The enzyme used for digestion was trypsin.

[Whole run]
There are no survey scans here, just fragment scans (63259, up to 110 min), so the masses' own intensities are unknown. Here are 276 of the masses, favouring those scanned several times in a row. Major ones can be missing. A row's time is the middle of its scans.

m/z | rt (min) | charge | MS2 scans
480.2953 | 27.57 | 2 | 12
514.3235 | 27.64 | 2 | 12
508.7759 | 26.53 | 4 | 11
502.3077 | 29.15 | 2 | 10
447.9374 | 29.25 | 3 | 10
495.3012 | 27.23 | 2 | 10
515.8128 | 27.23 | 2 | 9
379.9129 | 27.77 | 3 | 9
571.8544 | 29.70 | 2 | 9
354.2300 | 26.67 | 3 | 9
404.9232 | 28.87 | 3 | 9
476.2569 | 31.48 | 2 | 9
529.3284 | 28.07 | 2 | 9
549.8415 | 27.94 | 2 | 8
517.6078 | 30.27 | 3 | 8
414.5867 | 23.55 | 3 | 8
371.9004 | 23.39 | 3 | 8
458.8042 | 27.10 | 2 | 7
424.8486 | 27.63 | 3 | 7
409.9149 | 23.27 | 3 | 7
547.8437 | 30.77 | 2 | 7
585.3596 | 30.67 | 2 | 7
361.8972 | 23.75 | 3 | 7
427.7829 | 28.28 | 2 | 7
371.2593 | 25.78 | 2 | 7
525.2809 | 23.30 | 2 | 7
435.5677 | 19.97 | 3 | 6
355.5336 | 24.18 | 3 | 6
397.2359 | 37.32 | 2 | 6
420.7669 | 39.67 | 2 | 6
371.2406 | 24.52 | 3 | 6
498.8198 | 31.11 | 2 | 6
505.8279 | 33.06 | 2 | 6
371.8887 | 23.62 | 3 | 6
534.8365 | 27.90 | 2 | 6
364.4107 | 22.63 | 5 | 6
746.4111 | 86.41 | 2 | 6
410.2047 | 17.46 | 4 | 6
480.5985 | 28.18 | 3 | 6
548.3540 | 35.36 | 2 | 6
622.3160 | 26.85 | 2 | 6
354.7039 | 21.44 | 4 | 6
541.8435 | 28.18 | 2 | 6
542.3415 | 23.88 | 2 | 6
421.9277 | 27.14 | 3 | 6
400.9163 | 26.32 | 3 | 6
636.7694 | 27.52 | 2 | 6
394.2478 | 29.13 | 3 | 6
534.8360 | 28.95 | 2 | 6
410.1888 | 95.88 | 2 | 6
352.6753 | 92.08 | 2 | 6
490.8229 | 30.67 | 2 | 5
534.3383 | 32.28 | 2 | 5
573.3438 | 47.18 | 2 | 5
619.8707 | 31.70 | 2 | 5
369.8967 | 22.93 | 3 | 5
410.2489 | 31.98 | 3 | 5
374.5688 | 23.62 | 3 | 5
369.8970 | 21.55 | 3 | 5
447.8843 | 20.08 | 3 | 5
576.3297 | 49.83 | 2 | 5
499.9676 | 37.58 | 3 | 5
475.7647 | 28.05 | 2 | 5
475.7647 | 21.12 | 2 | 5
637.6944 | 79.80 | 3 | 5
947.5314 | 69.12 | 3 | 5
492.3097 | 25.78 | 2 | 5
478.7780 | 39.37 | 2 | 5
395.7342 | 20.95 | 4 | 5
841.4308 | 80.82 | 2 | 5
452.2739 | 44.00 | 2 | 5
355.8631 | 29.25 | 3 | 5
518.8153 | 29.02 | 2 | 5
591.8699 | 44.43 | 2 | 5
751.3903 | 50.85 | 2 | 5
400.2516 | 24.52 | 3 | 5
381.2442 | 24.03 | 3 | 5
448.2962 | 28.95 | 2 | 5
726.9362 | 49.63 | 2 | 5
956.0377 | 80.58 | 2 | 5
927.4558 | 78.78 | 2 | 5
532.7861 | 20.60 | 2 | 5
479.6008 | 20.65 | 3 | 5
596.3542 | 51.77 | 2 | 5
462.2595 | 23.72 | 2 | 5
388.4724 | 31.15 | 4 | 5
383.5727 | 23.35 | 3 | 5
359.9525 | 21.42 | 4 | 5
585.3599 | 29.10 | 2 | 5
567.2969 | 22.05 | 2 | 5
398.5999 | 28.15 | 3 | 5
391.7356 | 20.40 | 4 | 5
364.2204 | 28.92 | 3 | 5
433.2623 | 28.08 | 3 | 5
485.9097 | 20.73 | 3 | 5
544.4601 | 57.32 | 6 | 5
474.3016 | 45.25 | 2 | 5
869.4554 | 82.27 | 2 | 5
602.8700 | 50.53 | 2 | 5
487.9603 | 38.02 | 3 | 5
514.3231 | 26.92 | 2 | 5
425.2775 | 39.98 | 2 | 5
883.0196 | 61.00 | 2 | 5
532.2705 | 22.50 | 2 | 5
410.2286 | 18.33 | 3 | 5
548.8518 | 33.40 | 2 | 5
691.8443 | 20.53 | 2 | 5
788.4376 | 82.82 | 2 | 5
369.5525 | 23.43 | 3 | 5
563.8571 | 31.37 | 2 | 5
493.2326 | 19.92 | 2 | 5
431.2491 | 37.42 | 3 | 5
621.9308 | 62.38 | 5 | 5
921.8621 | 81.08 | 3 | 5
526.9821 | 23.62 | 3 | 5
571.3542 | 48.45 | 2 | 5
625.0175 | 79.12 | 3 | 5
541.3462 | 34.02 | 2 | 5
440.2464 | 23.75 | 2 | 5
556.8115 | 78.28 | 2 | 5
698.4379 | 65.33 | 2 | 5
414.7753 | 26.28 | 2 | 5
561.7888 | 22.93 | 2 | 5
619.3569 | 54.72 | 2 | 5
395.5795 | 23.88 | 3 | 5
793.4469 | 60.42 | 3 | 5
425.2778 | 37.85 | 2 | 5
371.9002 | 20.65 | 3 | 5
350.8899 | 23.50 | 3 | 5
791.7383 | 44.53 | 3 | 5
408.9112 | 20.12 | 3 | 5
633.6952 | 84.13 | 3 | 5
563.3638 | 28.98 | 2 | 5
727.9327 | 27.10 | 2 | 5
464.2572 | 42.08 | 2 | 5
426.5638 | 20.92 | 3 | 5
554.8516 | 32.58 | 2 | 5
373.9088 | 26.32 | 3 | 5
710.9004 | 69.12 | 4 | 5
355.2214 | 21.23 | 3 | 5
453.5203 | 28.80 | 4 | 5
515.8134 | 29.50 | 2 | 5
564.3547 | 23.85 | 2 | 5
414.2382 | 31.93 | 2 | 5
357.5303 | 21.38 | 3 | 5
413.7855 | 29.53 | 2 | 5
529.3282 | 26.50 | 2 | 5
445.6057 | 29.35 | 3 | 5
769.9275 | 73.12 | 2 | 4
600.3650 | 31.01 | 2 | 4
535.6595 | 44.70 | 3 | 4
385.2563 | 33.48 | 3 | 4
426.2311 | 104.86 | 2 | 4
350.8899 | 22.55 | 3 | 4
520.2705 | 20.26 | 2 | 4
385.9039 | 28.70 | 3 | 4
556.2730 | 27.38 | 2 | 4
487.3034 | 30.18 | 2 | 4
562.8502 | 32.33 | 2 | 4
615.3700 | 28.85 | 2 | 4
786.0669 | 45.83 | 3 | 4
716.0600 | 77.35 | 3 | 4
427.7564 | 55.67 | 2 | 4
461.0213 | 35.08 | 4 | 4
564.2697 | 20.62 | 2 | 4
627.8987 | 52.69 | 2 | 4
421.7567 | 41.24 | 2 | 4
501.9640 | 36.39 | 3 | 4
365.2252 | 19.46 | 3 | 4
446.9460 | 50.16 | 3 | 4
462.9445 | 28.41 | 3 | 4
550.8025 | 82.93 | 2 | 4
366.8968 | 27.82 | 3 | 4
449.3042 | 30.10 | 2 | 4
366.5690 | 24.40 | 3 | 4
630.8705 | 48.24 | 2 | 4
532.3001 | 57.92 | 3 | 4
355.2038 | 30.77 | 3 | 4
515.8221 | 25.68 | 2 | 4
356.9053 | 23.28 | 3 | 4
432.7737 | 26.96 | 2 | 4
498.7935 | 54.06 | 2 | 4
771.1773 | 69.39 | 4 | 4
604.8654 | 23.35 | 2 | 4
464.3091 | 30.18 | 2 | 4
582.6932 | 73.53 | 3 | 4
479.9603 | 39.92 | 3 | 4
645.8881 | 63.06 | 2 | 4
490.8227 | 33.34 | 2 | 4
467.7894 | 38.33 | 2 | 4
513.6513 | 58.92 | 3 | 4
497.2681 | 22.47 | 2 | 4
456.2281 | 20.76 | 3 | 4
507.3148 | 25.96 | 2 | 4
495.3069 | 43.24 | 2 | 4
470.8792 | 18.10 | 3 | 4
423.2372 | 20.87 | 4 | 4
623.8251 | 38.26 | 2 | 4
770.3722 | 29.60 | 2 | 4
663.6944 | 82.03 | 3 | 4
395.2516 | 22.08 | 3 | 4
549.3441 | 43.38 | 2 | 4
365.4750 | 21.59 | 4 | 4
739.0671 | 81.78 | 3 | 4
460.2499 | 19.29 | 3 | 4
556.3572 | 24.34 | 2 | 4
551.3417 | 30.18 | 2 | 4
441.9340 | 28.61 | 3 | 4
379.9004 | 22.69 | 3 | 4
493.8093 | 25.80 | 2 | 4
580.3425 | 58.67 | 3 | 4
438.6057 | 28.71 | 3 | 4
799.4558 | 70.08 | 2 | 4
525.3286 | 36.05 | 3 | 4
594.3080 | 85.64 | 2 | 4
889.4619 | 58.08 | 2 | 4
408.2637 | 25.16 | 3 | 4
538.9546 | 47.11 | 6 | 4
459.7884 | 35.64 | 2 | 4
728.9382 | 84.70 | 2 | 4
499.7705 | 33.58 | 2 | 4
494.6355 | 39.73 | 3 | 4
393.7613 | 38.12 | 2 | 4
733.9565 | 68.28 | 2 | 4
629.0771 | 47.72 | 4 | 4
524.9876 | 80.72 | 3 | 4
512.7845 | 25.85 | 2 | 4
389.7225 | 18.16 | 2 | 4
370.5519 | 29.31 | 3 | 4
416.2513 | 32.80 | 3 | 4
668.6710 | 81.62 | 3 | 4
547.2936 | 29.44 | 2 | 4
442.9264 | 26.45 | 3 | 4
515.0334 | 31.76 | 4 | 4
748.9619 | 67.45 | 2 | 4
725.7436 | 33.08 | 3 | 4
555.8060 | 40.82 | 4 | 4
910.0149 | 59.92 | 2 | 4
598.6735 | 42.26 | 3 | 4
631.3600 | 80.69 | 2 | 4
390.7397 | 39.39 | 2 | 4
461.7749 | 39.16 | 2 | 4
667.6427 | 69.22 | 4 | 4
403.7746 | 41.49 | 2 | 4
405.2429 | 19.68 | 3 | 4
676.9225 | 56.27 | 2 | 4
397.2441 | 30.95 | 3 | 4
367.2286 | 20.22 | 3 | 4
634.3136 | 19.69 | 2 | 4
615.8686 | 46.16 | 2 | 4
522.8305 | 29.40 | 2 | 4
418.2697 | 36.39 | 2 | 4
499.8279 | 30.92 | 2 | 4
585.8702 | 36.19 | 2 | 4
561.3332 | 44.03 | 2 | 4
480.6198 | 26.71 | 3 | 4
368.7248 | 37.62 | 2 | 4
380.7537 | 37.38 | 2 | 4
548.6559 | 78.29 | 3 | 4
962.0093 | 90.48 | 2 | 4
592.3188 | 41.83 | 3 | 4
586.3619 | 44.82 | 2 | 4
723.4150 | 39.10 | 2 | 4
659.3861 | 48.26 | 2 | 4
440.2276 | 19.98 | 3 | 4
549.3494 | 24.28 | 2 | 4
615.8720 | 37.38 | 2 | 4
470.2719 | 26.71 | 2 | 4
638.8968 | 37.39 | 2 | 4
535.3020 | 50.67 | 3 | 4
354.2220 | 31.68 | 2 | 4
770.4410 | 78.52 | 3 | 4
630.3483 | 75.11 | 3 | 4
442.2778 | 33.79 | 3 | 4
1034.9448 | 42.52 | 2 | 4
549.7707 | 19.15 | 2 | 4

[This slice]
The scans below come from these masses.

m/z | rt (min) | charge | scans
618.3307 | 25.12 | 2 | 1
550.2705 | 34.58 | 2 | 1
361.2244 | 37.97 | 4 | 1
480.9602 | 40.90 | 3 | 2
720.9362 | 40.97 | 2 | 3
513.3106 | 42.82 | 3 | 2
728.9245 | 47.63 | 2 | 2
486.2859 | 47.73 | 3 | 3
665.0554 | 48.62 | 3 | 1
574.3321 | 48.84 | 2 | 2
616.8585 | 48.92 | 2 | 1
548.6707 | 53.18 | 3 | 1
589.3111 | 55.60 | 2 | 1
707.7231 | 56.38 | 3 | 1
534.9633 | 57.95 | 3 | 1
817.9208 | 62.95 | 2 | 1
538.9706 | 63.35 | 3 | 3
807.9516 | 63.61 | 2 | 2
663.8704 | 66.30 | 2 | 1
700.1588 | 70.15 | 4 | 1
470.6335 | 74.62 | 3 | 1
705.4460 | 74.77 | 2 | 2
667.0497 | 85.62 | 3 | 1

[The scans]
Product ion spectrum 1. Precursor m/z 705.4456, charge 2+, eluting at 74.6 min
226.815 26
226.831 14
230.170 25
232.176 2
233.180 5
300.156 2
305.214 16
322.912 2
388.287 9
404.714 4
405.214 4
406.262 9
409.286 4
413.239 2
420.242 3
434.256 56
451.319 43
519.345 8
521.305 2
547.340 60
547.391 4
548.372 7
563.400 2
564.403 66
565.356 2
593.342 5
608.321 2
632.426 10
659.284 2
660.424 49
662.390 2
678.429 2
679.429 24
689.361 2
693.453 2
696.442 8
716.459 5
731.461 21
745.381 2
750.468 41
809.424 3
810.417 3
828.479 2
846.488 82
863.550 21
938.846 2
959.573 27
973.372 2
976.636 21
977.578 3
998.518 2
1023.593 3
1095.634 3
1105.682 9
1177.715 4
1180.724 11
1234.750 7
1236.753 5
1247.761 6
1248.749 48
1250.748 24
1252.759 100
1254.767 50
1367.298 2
Fragment annotation: [(300.156, "internal-IAD"), (305.214, "whole tag"), (406.262, "a1"), (413.239, "internal-LIAD"), (434.256, "b1"), (451.319, "y1"), (519.345, "a2"), (547.340, "b2"), (564.403, "y2"), (632.426, "a3"), (660.424, "b3"), (679.429, "y3"), (696.442, "precursor-H2O²⁺"), (731.461, "b4"), (750.468, "y4"), (828.479, "b5-H2O"), (846.488, "b5"), (863.550, "y5"), (959.573, "b6"), (976.636, "y6")]
Hits:
#1 [TMTpro]-ELIADLK[TMTpro] (0.98)

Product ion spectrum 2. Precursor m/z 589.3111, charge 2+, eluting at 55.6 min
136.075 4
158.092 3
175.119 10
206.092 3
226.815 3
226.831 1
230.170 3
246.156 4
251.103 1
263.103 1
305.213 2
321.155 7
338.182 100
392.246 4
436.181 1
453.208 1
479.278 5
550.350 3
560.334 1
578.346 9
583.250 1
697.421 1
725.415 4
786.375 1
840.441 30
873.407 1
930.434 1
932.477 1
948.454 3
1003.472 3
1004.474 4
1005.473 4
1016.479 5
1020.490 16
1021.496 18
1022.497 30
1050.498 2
Fragment annotation: [(136.075, "Imm-Y"), (158.092, "y1-NH3"), (175.119, "y1"), (263.103, "internal-FD"), (305.213, "whole tag"), (321.155, "y2-NH3"), (338.182, "y2"), (392.246, "b1"), (436.181, "y3-NH3"), (453.208, "y3"), (479.278, "b2"), (550.350, "a3"), (560.334, "b3-H2O"), (578.346, "b3"), (583.250, "y4-NH3"), (697.421, "a4"), (725.415, "b4"), (786.375, "y6"), (840.441, "b5")]
Hits:
#1 [TMTpro]-SSVFDYR (0.99)

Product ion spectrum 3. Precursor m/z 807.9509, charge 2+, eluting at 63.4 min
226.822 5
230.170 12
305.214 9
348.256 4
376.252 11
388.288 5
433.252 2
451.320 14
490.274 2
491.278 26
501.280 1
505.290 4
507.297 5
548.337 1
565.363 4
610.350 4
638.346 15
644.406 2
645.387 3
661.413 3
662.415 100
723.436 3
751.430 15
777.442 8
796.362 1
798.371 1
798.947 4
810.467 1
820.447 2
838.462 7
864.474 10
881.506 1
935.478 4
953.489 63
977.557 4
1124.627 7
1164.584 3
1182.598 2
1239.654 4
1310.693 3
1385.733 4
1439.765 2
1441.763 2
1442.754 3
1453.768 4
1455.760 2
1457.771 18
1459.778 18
Fragment annotation: [(305.214, "whole tag"), (348.256, "a1"), (376.252, "b1"), (451.320, "y1"), (491.278, "b2"), (548.337, "y2-NH3"), (565.363, "y2"), (610.350, "a3"), (638.346, "b3"), (644.406, "y3-H2O"), (645.387, "y3-NH3"), (662.415, "y3"), (723.436, "a4"), (751.430, "b4"), (777.442, "y4"), (798.947, "precursor-H2O²⁺"), (810.467, "a5"), (820.447, "b5-H2O"), (838.462, "b5"), (864.474, "y5"), (935.478, "b6-H2O"), (953.489, "b6"), (977.557, "y6"), (1124.627, "y7"), (1164.584, "b8"), (1239.654, "y8")]
Hits:
#1 [TMTpro]-ADFLSDPNK[TMTpro] (0.99)

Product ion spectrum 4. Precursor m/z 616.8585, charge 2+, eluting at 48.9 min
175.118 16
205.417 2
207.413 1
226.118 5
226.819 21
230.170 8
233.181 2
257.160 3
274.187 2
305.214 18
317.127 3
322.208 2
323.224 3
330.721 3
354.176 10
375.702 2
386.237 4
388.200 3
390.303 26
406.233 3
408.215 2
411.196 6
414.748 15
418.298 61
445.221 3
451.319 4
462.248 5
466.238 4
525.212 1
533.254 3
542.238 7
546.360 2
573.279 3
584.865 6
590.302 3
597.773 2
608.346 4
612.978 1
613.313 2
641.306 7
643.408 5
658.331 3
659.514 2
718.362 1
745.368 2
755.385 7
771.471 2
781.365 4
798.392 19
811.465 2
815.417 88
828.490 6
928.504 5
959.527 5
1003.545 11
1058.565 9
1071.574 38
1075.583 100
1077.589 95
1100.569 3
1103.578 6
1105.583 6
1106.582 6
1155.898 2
Fragment annotation: [(175.118, "y1"), (257.160, "y2-NH3"), (274.187, "y2"), (305.214, "whole tag"), (317.127, "internal-QGM"), (354.176, "internal-PQQ"), (388.200, "y3-NH3"), (390.303, "a1"), (408.215, "y7²⁺"), (411.196, "internal-PQQG"), (418.298, "b1"), (445.221, "y4-NH3"), (462.248, "y4"), (542.238, "internal-PQQGM"), (573.279, "y5-NH3"), (590.302, "y5"), (608.346, "precursor-NH3²⁺"), (641.306, "internal-PQQGMV"), (643.408, "b3"), (718.362, "y6"), (771.471, "b4"), (798.392, "y7-NH3"), (811.465, "b5-NH3"), (815.417, "y7"), (828.490, "b5"), (959.527, "b6")]
Hits:
#1 [TMTpro]-IPQQGMVR (0.99)

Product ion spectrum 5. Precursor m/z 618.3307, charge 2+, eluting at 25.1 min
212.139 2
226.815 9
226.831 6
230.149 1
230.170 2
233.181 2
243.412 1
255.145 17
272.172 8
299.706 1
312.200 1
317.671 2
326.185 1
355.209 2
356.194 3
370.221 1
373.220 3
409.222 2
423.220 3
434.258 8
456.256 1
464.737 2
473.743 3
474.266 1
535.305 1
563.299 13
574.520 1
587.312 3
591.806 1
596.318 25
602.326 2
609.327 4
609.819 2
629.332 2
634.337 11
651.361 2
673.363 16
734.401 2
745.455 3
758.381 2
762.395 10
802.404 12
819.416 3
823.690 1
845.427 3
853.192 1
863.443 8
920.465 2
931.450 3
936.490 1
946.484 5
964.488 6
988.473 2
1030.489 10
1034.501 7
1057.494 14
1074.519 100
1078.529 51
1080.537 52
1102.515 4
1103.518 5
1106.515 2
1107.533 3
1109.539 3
Fragment annotation: [(255.145, "y2-NH3"), (272.172, "y2"), (355.209, "y3-H2O"), (356.194, "y3-NH3"), (373.220, "y3"), (434.258, "b1"), (456.256, "y4-H2O"), (474.266, "y4"), (535.305, "a2"), (563.299, "b2"), (602.326, "y5"), (609.327, "precursor-H2O²⁺"), (609.819, "precursor-NH3²⁺"), (634.337, "b3"), (673.363, "y6"), (734.401, "a4"), (762.395, "b4"), (802.404, "y7"), (845.427, "b5-H2O"), (863.443, "b5"), (936.490, "a6"), (946.484, "b6-H2O"), (964.488, "b6")]
Hits:
#1 [TMTpro]-EEAQTTPR (0.99)

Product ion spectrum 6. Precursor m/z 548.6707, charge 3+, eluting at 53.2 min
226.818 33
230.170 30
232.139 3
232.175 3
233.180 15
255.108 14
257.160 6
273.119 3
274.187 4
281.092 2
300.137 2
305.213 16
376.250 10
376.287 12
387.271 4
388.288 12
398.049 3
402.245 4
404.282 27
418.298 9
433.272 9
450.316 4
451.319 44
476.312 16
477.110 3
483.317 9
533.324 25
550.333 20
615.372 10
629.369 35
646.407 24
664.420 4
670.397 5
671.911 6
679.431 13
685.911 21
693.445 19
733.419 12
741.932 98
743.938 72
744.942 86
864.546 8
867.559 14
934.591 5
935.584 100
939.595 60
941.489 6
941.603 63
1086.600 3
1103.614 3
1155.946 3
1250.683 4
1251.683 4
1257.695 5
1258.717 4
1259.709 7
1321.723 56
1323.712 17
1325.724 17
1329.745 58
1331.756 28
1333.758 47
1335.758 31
Fragment annotation: [(257.160, "y2-NH3"), (274.187, "y2"), (305.213, "whole tag"), (376.287, "a1"), (387.271, "y3"), (404.282, "b1"), (483.317, "b3²⁺"), (533.324, "b2"), (550.333, "y4"), (629.369, "b5²⁺"), (685.911, "b6²⁺")]
Hits:
#1 [TMTpro]-VEK[TMTpro]EYIVR (0.90)

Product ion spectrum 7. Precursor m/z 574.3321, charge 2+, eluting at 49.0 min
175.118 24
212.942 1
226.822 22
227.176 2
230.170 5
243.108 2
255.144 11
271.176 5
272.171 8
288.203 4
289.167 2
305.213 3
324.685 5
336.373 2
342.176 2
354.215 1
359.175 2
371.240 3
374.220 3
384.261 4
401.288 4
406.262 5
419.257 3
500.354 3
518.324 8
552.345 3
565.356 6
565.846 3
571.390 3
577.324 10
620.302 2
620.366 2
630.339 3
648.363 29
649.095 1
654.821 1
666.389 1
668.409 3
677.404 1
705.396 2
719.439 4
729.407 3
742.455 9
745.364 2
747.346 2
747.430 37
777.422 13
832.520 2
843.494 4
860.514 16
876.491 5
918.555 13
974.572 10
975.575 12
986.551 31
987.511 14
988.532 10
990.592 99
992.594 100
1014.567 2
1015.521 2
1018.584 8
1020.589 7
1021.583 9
Fragment annotation: [(175.118, "y1"), (255.144, "y2-NH3"), (272.171, "y2"), (305.213, "whole tag"), (354.215, "y3-NH3"), (371.240, "y3"), (419.257, "b1"), (518.324, "b2"), (630.339, "y5"), (729.407, "y6"), (777.422, "b4"), (876.491, "b5")]
Hits:
#1 [TMTpro]-NVMQVPR (0.90)

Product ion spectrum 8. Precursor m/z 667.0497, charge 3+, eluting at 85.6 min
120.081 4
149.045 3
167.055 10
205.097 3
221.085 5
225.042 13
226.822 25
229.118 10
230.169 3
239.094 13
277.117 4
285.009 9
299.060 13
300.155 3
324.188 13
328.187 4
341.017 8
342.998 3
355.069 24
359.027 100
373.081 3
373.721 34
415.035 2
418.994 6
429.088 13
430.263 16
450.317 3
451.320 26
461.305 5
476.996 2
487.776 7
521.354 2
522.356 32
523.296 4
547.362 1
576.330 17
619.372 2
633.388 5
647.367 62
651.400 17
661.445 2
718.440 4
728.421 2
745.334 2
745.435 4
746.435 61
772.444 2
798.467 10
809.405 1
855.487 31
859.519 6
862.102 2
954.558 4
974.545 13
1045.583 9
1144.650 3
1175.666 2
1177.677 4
Fragment annotation: [(120.081, "Imm-F"), (205.097, "internal-GF"), (229.118, "internal-ID"), (277.117, "internal-FE"), (300.155, "internal-IDA"), (328.187, "internal-VID"), (451.320, "y1"), (461.305, "b2"), (522.356, "y2"), (576.330, "b3"), (619.372, "a4"), (633.388, "y3-H2O"), (647.367, "b4"), (651.400, "y3"), (718.440, "a5"), (728.421, "b5-H2O"), (746.435, "b5"), (798.467, "y4"), (855.487, "y5"), (859.519, "b6"), (954.558, "y6"), (974.545, "b7"), (1045.583, "b8"), (1144.650, "b9")]
Hits:
#1 [TMTpro]-GVDAVIDAVGFEAK[TMTpro] (0.99)

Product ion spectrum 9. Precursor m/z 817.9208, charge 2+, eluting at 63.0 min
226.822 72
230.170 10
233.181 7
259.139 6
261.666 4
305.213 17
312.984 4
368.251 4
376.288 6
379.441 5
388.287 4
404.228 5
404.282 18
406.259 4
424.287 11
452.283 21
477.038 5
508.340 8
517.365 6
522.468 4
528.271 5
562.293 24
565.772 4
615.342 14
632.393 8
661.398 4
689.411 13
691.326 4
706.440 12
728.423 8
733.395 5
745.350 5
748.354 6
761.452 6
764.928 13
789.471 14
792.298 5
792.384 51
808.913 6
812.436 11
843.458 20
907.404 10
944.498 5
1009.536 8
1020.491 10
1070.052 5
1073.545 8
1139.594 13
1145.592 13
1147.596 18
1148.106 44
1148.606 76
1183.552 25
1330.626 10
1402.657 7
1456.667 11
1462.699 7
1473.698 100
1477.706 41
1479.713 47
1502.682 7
Fragment annotation: [(259.139, "y2-NH3"), (305.213, "whole tag"), (404.228, "y3"), (424.287, "a1"), (452.283, "b1"), (562.293, "y5"), (615.342, "b2"), (691.326, "y6"), (728.423, "b3"), (792.384, "y7"), (808.913, "precursor-H2O²⁺"), (843.458, "b4"), (907.404, "y8"), (944.498, "b5"), (1020.491, "y9"), (1073.545, "b6"), (1183.552, "y10")]
Hits:
#1 [TMTpro]-FYLDTEASQTR (0.99)

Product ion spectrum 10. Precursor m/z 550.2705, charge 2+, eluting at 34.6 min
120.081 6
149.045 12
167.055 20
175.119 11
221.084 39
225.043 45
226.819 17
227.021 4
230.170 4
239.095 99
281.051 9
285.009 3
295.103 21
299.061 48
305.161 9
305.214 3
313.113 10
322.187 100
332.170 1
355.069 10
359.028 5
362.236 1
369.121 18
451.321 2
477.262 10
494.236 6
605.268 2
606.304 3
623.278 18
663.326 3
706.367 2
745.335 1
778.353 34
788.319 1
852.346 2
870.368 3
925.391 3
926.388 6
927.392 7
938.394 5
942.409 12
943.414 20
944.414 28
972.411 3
Fragment annotation: [(120.081, "Imm-F"), (175.119, "y1"), (305.161, "y2-NH3"), (305.214, "whole tag"), (322.187, "y2"), (362.236, "b1"), (477.262, "b2"), (494.236, "y4"), (605.268, "y5-H2O"), (606.304, "b3"), (623.278, "y5"), (663.326, "b4"), (778.353, "b5")]
Hits:
#1 [TMTpro]-GDEGDFR (0.99)

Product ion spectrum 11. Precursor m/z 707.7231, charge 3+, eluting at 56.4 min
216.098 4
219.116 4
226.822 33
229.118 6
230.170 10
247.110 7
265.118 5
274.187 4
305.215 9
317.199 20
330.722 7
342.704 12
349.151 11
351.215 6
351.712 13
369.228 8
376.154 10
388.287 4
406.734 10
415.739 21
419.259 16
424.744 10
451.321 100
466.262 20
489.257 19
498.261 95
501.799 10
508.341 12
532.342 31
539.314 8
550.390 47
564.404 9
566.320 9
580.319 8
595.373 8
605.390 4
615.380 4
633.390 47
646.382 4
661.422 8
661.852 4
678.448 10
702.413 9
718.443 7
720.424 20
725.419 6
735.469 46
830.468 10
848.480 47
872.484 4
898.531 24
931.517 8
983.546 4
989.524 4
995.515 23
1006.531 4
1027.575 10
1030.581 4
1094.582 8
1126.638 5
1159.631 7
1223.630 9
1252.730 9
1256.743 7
Fragment annotation: [(216.098, "internal-SQ"), (219.116, "internal-M[Oxidation]V-CO"), (229.118, "internal-VE"), (247.110, "internal-M[Oxidation]V"), (305.215, "whole tag"), (349.151, "internal-YGQ"), (376.154, "internal-M[Oxidation]VE"), (419.259, "b1"), (451.321, "y1"), (532.342, "b2"), (550.390, "y2"), (605.390, "a3"), (615.380, "b3-H2O"), (633.390, "b3"), (661.422, "y3-NH3"), (678.448, "y3"), (702.413, "b4-H2O"), (718.443, "y4-NH3"), (720.424, "b4"), (735.469, "y4"), (830.468, "b5-H2O"), (848.480, "b5"), (898.531, "y5"), (931.517, "b6-CH4SO"), (995.515, "b6"), (1027.575, "y6"), (1030.581, "b7-CH4SO"), (1094.582, "b7"), (1126.638, "y7"), (1159.631, "b8-CH4SO"), (1223.630, "b8")]
Hits:
#1 [TMTpro]-NLTSQM[Oxidation]VEYGQVK[TMTpro] (0.99)

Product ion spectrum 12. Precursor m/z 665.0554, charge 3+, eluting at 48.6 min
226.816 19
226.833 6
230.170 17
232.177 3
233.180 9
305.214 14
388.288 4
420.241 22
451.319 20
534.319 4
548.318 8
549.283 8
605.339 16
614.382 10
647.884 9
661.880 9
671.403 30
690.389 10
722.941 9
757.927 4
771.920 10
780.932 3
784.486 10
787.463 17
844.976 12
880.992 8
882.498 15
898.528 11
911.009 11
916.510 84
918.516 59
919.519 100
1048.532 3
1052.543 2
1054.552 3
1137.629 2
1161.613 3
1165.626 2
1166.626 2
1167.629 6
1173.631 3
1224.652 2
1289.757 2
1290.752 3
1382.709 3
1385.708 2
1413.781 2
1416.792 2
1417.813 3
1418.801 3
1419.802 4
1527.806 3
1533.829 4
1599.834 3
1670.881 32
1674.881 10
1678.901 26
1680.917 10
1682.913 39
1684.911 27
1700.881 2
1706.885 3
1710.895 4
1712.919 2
Fragment annotation: [(305.214, "whole tag"), (420.241, "b1"), (451.319, "y1"), (548.318, "b5²⁺"), (549.283, "b2"), (605.339, "b6²⁺"), (614.382, "y2"), (661.880, "b7²⁺"), (671.403, "y3"), (690.389, "b8²⁺"), (722.941, "y8²⁺"), (771.920, "b9²⁺"), (784.486, "y4"), (787.463, "y9²⁺"), (898.528, "y5")]
Hits:
#1 [TMTpro]-DEGGK[TMTpro]NLGYK[TMTpro] (0.99)

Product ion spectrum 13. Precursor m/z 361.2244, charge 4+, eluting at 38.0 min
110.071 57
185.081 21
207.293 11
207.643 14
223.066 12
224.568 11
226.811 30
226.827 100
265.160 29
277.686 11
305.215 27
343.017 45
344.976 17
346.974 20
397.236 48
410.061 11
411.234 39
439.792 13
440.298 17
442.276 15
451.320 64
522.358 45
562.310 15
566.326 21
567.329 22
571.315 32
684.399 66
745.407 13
Fragment annotation: [(110.071, "Imm-H"), (305.215, "whole tag"), (411.234, "b4²⁺"), (442.276, "b1"), (451.320, "y1"), (522.358, "y2"), (571.315, "b2"), (684.399, "b3")]
Hits:
#1 [TMTpro]-HELHVAK[TMTpro] (0.99)

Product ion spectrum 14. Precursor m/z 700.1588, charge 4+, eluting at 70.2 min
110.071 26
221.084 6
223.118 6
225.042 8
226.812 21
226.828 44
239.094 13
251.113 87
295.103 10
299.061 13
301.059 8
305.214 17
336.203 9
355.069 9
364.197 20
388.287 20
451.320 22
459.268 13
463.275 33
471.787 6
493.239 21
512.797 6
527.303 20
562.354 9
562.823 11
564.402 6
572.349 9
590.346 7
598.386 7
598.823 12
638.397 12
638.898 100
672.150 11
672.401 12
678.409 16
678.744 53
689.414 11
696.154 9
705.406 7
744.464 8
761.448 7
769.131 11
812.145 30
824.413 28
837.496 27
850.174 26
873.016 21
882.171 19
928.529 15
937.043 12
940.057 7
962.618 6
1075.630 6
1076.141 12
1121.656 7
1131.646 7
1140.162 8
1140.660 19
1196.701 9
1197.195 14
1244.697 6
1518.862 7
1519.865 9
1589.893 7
Fragment annotation: [(110.071, "Imm-H"), (223.118, "a2"), (251.113, "b2"), (305.214, "whole tag"), (336.203, "a3"), (364.197, "b3"), (459.268, "y4"), (463.275, "b5²⁺"), (493.239, "b4"), (527.303, "b6²⁺"), (562.823, "b7²⁺"), (572.349, "y5"), (744.464, "y10²⁺"), (761.448, "internal-EK[TMTpro]QA"), (769.131, "y15³⁺"), (812.145, "y16³⁺"), (837.496, "y12²⁺"), (873.016, "y13²⁺"), (928.529, "y14-NH3²⁺"), (937.043, "y14²⁺"), (1196.701, "b16-H2O²⁺"), (1197.195, "b16-NH3²⁺")]
Hits:
#1 [Acetyl]-AHIEK[TMTpro]QAGELQEK[TMTpro]LIAVNR (0.99)

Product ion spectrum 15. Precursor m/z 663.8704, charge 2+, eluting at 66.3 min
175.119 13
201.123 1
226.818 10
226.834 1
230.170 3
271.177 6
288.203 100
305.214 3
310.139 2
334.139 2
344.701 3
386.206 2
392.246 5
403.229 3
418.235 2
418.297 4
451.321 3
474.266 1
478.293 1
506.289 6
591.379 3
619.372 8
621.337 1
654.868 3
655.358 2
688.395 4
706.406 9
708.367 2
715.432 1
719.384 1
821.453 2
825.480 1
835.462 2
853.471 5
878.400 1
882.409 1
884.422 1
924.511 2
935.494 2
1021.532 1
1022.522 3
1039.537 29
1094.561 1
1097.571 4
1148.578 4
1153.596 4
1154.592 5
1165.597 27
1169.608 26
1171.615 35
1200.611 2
Fragment annotation: [(175.119, "y1"), (201.123, "internal-LS"), (271.177, "y2-NH3"), (288.203, "y2"), (305.214, "whole tag"), (334.139, "internal-FAD"), (386.206, "y3-NH3"), (392.246, "b1"), (403.229, "y3"), (474.266, "y4"), (478.293, "a2"), (506.289, "b2"), (591.379, "a3"), (619.372, "b3"), (621.337, "y5"), (654.868, "precursor-H2O²⁺"), (655.358, "precursor-NH3²⁺"), (688.395, "b4-H2O"), (706.406, "b4"), (708.367, "y6"), (821.453, "y7"), (825.480, "a5"), (835.462, "b5-H2O"), (853.471, "b5"), (924.511, "b6"), (935.494, "y8"), (1021.532, "b7-H2O"), (1039.537, "b7")]
Hits:
#1 [TMTpro]-SNLSFADLR (0.99)

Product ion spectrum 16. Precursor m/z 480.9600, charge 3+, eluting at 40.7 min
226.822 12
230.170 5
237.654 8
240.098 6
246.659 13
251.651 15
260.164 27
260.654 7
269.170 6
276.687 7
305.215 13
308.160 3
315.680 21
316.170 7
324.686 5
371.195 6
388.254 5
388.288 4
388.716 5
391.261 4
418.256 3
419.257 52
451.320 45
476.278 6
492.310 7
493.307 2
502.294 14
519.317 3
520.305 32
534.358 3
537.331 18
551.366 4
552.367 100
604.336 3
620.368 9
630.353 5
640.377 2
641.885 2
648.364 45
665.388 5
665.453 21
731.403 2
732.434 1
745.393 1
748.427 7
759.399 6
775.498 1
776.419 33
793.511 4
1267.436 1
Fragment annotation: [(276.687, "y2²⁺"), (305.215, "whole tag"), (388.254, "y4-H2O²⁺"), (391.261, "a1"), (419.257, "b1"), (451.320, "y1"), (492.310, "a2"), (502.294, "b2-H2O"), (520.305, "b2"), (534.358, "y2-H2O"), (552.367, "y2"), (620.368, "a3"), (630.353, "b3-H2O"), (648.364, "b3"), (665.453, "y3"), (748.427, "a4"), (759.399, "b4-NH3"), (775.498, "y4-H2O"), (776.419, "b4"), (793.511, "y4")]
Hits:
#1 [TMTpro]-NTQQITK[TMTpro] (0.99)

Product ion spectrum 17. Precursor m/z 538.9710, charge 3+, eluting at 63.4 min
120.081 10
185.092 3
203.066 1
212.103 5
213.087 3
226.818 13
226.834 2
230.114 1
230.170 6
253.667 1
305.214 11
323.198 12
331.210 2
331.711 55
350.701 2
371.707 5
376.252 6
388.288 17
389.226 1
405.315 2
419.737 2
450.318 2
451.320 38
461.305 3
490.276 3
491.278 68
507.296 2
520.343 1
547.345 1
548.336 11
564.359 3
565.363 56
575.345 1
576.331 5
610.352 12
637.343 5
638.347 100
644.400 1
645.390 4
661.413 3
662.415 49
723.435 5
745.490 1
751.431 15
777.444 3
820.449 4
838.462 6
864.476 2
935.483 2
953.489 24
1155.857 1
Same neutral mass as scan 3, in a different charge state and at about the same time. Recurring here: that scan's b4, b5, b6, y1, y2, y3, y4 and y5.
Fragment annotation: [(120.081, "Imm-F"), (185.092, "internal-DP-CO"), (203.066, "internal-SD"), (212.103, "internal-PN"), (213.087, "internal-DP"), (305.214, "whole tag"), (323.198, "y3-NH3²⁺"), (331.711, "y3²⁺"), (376.252, "b1"), (389.226, "y4²⁺"), (451.320, "y1"), (491.278, "b2"), (548.336, "y2-NH3"), (565.363, "y2"), (610.352, "a3"), (638.347, "b3"), (644.400, "y3-H2O"), (645.390, "y3-NH3"), (662.415, "y3"), (723.435, "a4"), (751.431, "b4"), (777.444, "y4"), (820.449, "b5-H2O"), (838.462, "b5"), (864.476, "y5"), (935.483, "b6-H2O"), (953.489, "b6")]
Hits:
#1 [TMTpro]-ADFLSDPNK[TMTpro] (0.99)

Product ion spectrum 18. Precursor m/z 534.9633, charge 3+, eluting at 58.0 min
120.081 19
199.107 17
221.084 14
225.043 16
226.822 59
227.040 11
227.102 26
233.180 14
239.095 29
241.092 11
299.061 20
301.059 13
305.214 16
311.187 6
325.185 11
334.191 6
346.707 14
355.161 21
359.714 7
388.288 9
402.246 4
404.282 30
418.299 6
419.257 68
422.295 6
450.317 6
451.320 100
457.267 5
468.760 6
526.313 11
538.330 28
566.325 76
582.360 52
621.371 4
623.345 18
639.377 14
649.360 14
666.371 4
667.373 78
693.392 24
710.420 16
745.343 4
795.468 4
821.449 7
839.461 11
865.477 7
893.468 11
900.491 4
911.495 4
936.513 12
Fragment annotation: [(120.081, "Imm-F"), (199.107, "internal-TP"), (227.102, "internal-PE"), (305.214, "whole tag"), (355.161, "internal-PEQ"), (419.257, "b1"), (451.320, "y1"), (468.760, "y5²⁺"), (538.330, "a2"), (566.325, "b2"), (582.360, "y2"), (639.377, "a3"), (649.360, "b3-H2O"), (667.373, "b3"), (693.392, "y3-NH3"), (710.420, "y3"), (821.449, "y4-H2O"), (839.461, "y4"), (865.477, "a5"), (893.468, "b5"), (936.513, "y5")]
Hits:
#1 [TMTpro]-NFTPEQMK[TMTpro] (0.99)

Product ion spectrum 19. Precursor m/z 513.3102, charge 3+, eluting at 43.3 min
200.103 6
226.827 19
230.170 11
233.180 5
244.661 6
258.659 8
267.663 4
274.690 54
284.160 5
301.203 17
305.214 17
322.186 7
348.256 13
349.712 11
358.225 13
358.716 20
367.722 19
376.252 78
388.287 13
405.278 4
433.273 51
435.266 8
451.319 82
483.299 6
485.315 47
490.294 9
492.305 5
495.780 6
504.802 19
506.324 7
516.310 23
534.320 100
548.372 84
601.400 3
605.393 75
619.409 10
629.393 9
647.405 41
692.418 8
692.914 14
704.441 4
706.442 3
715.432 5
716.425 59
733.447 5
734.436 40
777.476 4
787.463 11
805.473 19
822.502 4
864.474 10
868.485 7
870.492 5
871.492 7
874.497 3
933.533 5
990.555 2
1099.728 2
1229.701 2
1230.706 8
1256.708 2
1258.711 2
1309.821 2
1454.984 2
Fragment annotation: [(200.103, "internal-AQ"), (274.690, "y2²⁺"), (305.214, "whole tag"), (358.716, "y4-NH3²⁺"), (405.278, "a1"), (433.273, "b1"), (451.319, "y1"), (506.324, "a2"), (516.310, "b2-H2O"), (534.320, "b2"), (548.372, "y2"), (605.393, "y3"), (619.409, "a3"), (629.393, "b3-H2O"), (647.405, "b3"), (706.442, "a4"), (716.425, "b4-H2O"), (733.447, "y4"), (734.436, "b4"), (777.476, "a5"), (787.463, "b5-H2O"), (805.473, "b5"), (874.497, "y6-NH3"), (933.533, "b6"), (990.555, "b7")]
Hits:
#1 [TMTpro]-QTISAQGPK[TMTpro] (0.99)

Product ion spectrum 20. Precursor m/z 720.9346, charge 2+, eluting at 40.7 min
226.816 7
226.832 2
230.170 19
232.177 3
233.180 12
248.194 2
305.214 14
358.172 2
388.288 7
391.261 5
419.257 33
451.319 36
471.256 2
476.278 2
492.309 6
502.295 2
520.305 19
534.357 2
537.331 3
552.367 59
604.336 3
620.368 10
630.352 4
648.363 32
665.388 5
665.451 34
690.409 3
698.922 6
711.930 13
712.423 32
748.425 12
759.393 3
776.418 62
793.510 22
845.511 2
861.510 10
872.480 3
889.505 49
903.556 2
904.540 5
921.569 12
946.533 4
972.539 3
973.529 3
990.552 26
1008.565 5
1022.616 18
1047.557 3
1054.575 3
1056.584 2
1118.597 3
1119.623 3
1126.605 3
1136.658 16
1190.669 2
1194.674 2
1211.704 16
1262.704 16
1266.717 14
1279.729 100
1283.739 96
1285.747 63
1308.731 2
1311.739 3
Same neutral mass as scan 16, in a different charge state and at about the same time. The peaks in common include scan 16's b1, b2, b3, b4, y1, y2, y3 and y4.
Fragment annotation: [(305.214, "whole tag"), (358.172, "internal-TQQ"), (391.261, "a1"), (419.257, "b1"), (451.319, "y1"), (471.256, "internal-TQQI"), (492.309, "a2"), (502.295, "b2-H2O"), (520.305, "b2"), (534.357, "y2-H2O"), (552.367, "y2"), (620.368, "a3"), (630.352, "b3-H2O"), (648.363, "b3"), (665.451, "y3"), (711.930, "precursor-H2O²⁺"), (712.423, "precursor-NH3²⁺"), (748.425, "a4"), (759.393, "b4-NH3"), (776.418, "b4"), (793.510, "y4"), (861.510, "a5"), (872.480, "b5-NH3"), (889.505, "b5"), (903.556, "y5-H2O"), (904.540, "y5-NH3"), (921.569, "y5"), (972.539, "b6-H2O"), (973.529, "b6-NH3"), (990.552, "b6"), (1022.616, "y6")]
Hits:
#1 [TMTpro]-NTQQITK[TMTpro] (0.99)

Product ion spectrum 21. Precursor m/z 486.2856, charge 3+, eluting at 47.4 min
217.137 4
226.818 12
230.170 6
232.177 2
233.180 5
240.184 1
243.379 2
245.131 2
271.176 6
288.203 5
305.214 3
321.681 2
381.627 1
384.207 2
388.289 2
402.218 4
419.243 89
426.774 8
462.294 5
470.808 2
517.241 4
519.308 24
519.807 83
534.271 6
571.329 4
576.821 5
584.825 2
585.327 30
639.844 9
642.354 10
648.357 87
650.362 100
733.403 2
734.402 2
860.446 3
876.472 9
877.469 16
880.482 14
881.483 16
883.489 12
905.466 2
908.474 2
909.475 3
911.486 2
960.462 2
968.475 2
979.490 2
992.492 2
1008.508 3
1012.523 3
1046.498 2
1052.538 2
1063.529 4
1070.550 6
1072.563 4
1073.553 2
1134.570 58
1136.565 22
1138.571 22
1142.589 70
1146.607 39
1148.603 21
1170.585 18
Fragment annotation: [(271.176, "y2-NH3"), (288.203, "y2"), (305.214, "whole tag"), (402.218, "y3-NH3"), (419.243, "y3"), (426.774, "b2²⁺"), (462.294, "b3²⁺"), (517.241, "y4-NH3"), (519.308, "y6²⁺"), (519.807, "b4²⁺"), (534.271, "y4"), (585.327, "b5²⁺")]
Hits:
#1 [TMTpro]-DK[TMTpro]ADMLR (0.99)

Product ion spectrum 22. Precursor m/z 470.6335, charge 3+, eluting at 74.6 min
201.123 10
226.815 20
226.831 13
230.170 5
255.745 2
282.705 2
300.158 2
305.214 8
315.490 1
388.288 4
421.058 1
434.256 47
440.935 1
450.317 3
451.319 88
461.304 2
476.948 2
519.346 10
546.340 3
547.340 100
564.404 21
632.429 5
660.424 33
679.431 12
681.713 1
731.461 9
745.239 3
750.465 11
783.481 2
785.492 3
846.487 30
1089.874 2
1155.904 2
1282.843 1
The same neutral mass as scan 1, at another charge and at about the same time. Shared peaks include that scan's b2, b3, b4, b5, y1, y2, y3 and y4.
Fragment annotation: [(282.705, "y2²⁺"), (305.214, "whole tag"), (434.256, "b1"), (451.319, "y1"), (519.346, "a2"), (547.340, "b2"), (564.404, "y2"), (632.429, "a3"), (660.424, "b3"), (679.431, "y3"), (731.461, "b4"), (750.465, "y4"), (846.487, "b5")]
Hits:
#1 [TMTpro]-ELIADLK[TMTpro] (0.98)

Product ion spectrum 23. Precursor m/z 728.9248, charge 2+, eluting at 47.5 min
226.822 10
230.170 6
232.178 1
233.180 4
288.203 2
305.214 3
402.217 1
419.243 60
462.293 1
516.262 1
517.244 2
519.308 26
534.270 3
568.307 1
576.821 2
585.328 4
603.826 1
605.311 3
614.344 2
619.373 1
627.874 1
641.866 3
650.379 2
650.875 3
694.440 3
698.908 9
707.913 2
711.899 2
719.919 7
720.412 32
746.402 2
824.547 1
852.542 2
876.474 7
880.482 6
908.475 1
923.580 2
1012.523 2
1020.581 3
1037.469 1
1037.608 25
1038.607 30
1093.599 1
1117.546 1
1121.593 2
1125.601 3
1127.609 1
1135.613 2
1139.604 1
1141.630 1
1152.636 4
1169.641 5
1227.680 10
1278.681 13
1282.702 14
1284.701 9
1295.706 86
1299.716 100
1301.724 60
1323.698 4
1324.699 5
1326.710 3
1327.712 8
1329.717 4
The same neutral mass as scan 21, at another charge and at about the same time. The peaks in common include scan 21's b5²⁺, y2, y3, y4 and y6²⁺.
Fragment annotation: [(288.203, "y2"), (305.214, "whole tag"), (402.217, "y3-NH3"), (419.243, "y3"), (516.262, "y4-H2O"), (517.244, "y4-NH3"), (519.308, "y6²⁺"), (534.270, "y4"), (585.328, "b5²⁺"), (605.311, "y5"), (619.373, "internal-K[TMTpro]AD"), (641.866, "b6²⁺"), (719.919, "precursor-H2O²⁺"), (720.412, "precursor-NH3²⁺"), (824.547, "a2"), (852.542, "b2"), (923.580, "b3"), (1037.608, "y6"), (1038.607, "b4"), (1169.641, "b5")]
Hits:
#1 [TMTpro]-DK[TMTpro]ADMLR (0.99)

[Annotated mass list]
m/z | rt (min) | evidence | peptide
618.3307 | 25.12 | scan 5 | [TMTpro]-EEAQTTPR
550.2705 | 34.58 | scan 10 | [TMTpro]-GDEGDFR
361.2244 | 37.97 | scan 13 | [TMTpro]-HELHVAK[TMTpro]
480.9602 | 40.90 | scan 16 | [TMTpro]-NTQQITK[TMTpro]
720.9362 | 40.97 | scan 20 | [TMTpro]-NTQQITK[TMTpro]
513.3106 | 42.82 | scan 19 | [TMTpro]-QTISAQGPK[TMTpro]
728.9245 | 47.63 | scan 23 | [TMTpro]-DK[TMTpro]ADMLR
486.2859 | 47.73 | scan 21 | [TMTpro]-DK[TMTpro]ADMLR
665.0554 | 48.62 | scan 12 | [TMTpro]-DEGGK[TMTpro]NLGYK[TMTpro]
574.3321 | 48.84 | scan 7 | [TMTpro]-NVMQVPR
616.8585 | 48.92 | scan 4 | [TMTpro]-IPQQGMVR
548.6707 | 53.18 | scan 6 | [TMTpro]-VEK[TMTpro]EYIVR
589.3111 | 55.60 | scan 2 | [TMTpro]-SSVFDYR
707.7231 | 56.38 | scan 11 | [TMTpro]-NLTSQM[Oxidation]VEYGQVK[TMTpro]
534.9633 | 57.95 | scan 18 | [TMTpro]-NFTPEQMK[TMTpro]
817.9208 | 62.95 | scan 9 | [TMTpro]-FYLDTEASQTR
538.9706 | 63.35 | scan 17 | [TMTpro]-ADFLSDPNK[TMTpro]
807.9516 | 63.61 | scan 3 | [TMTpro]-ADFLSDPNK[TMTpro]
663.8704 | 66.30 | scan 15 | [TMTpro]-SNLSFADLR
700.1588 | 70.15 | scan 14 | [Acetyl]-AHIEK[TMTpro]QAGELQEK[TMTpro]LIAVNR
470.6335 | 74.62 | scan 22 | [TMTpro]-ELIADLK[TMTpro]
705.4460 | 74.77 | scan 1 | [TMTpro]-ELIADLK[TMTpro]
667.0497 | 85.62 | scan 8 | [TMTpro]-GVDAVIDAVGFEAK[TMTpro]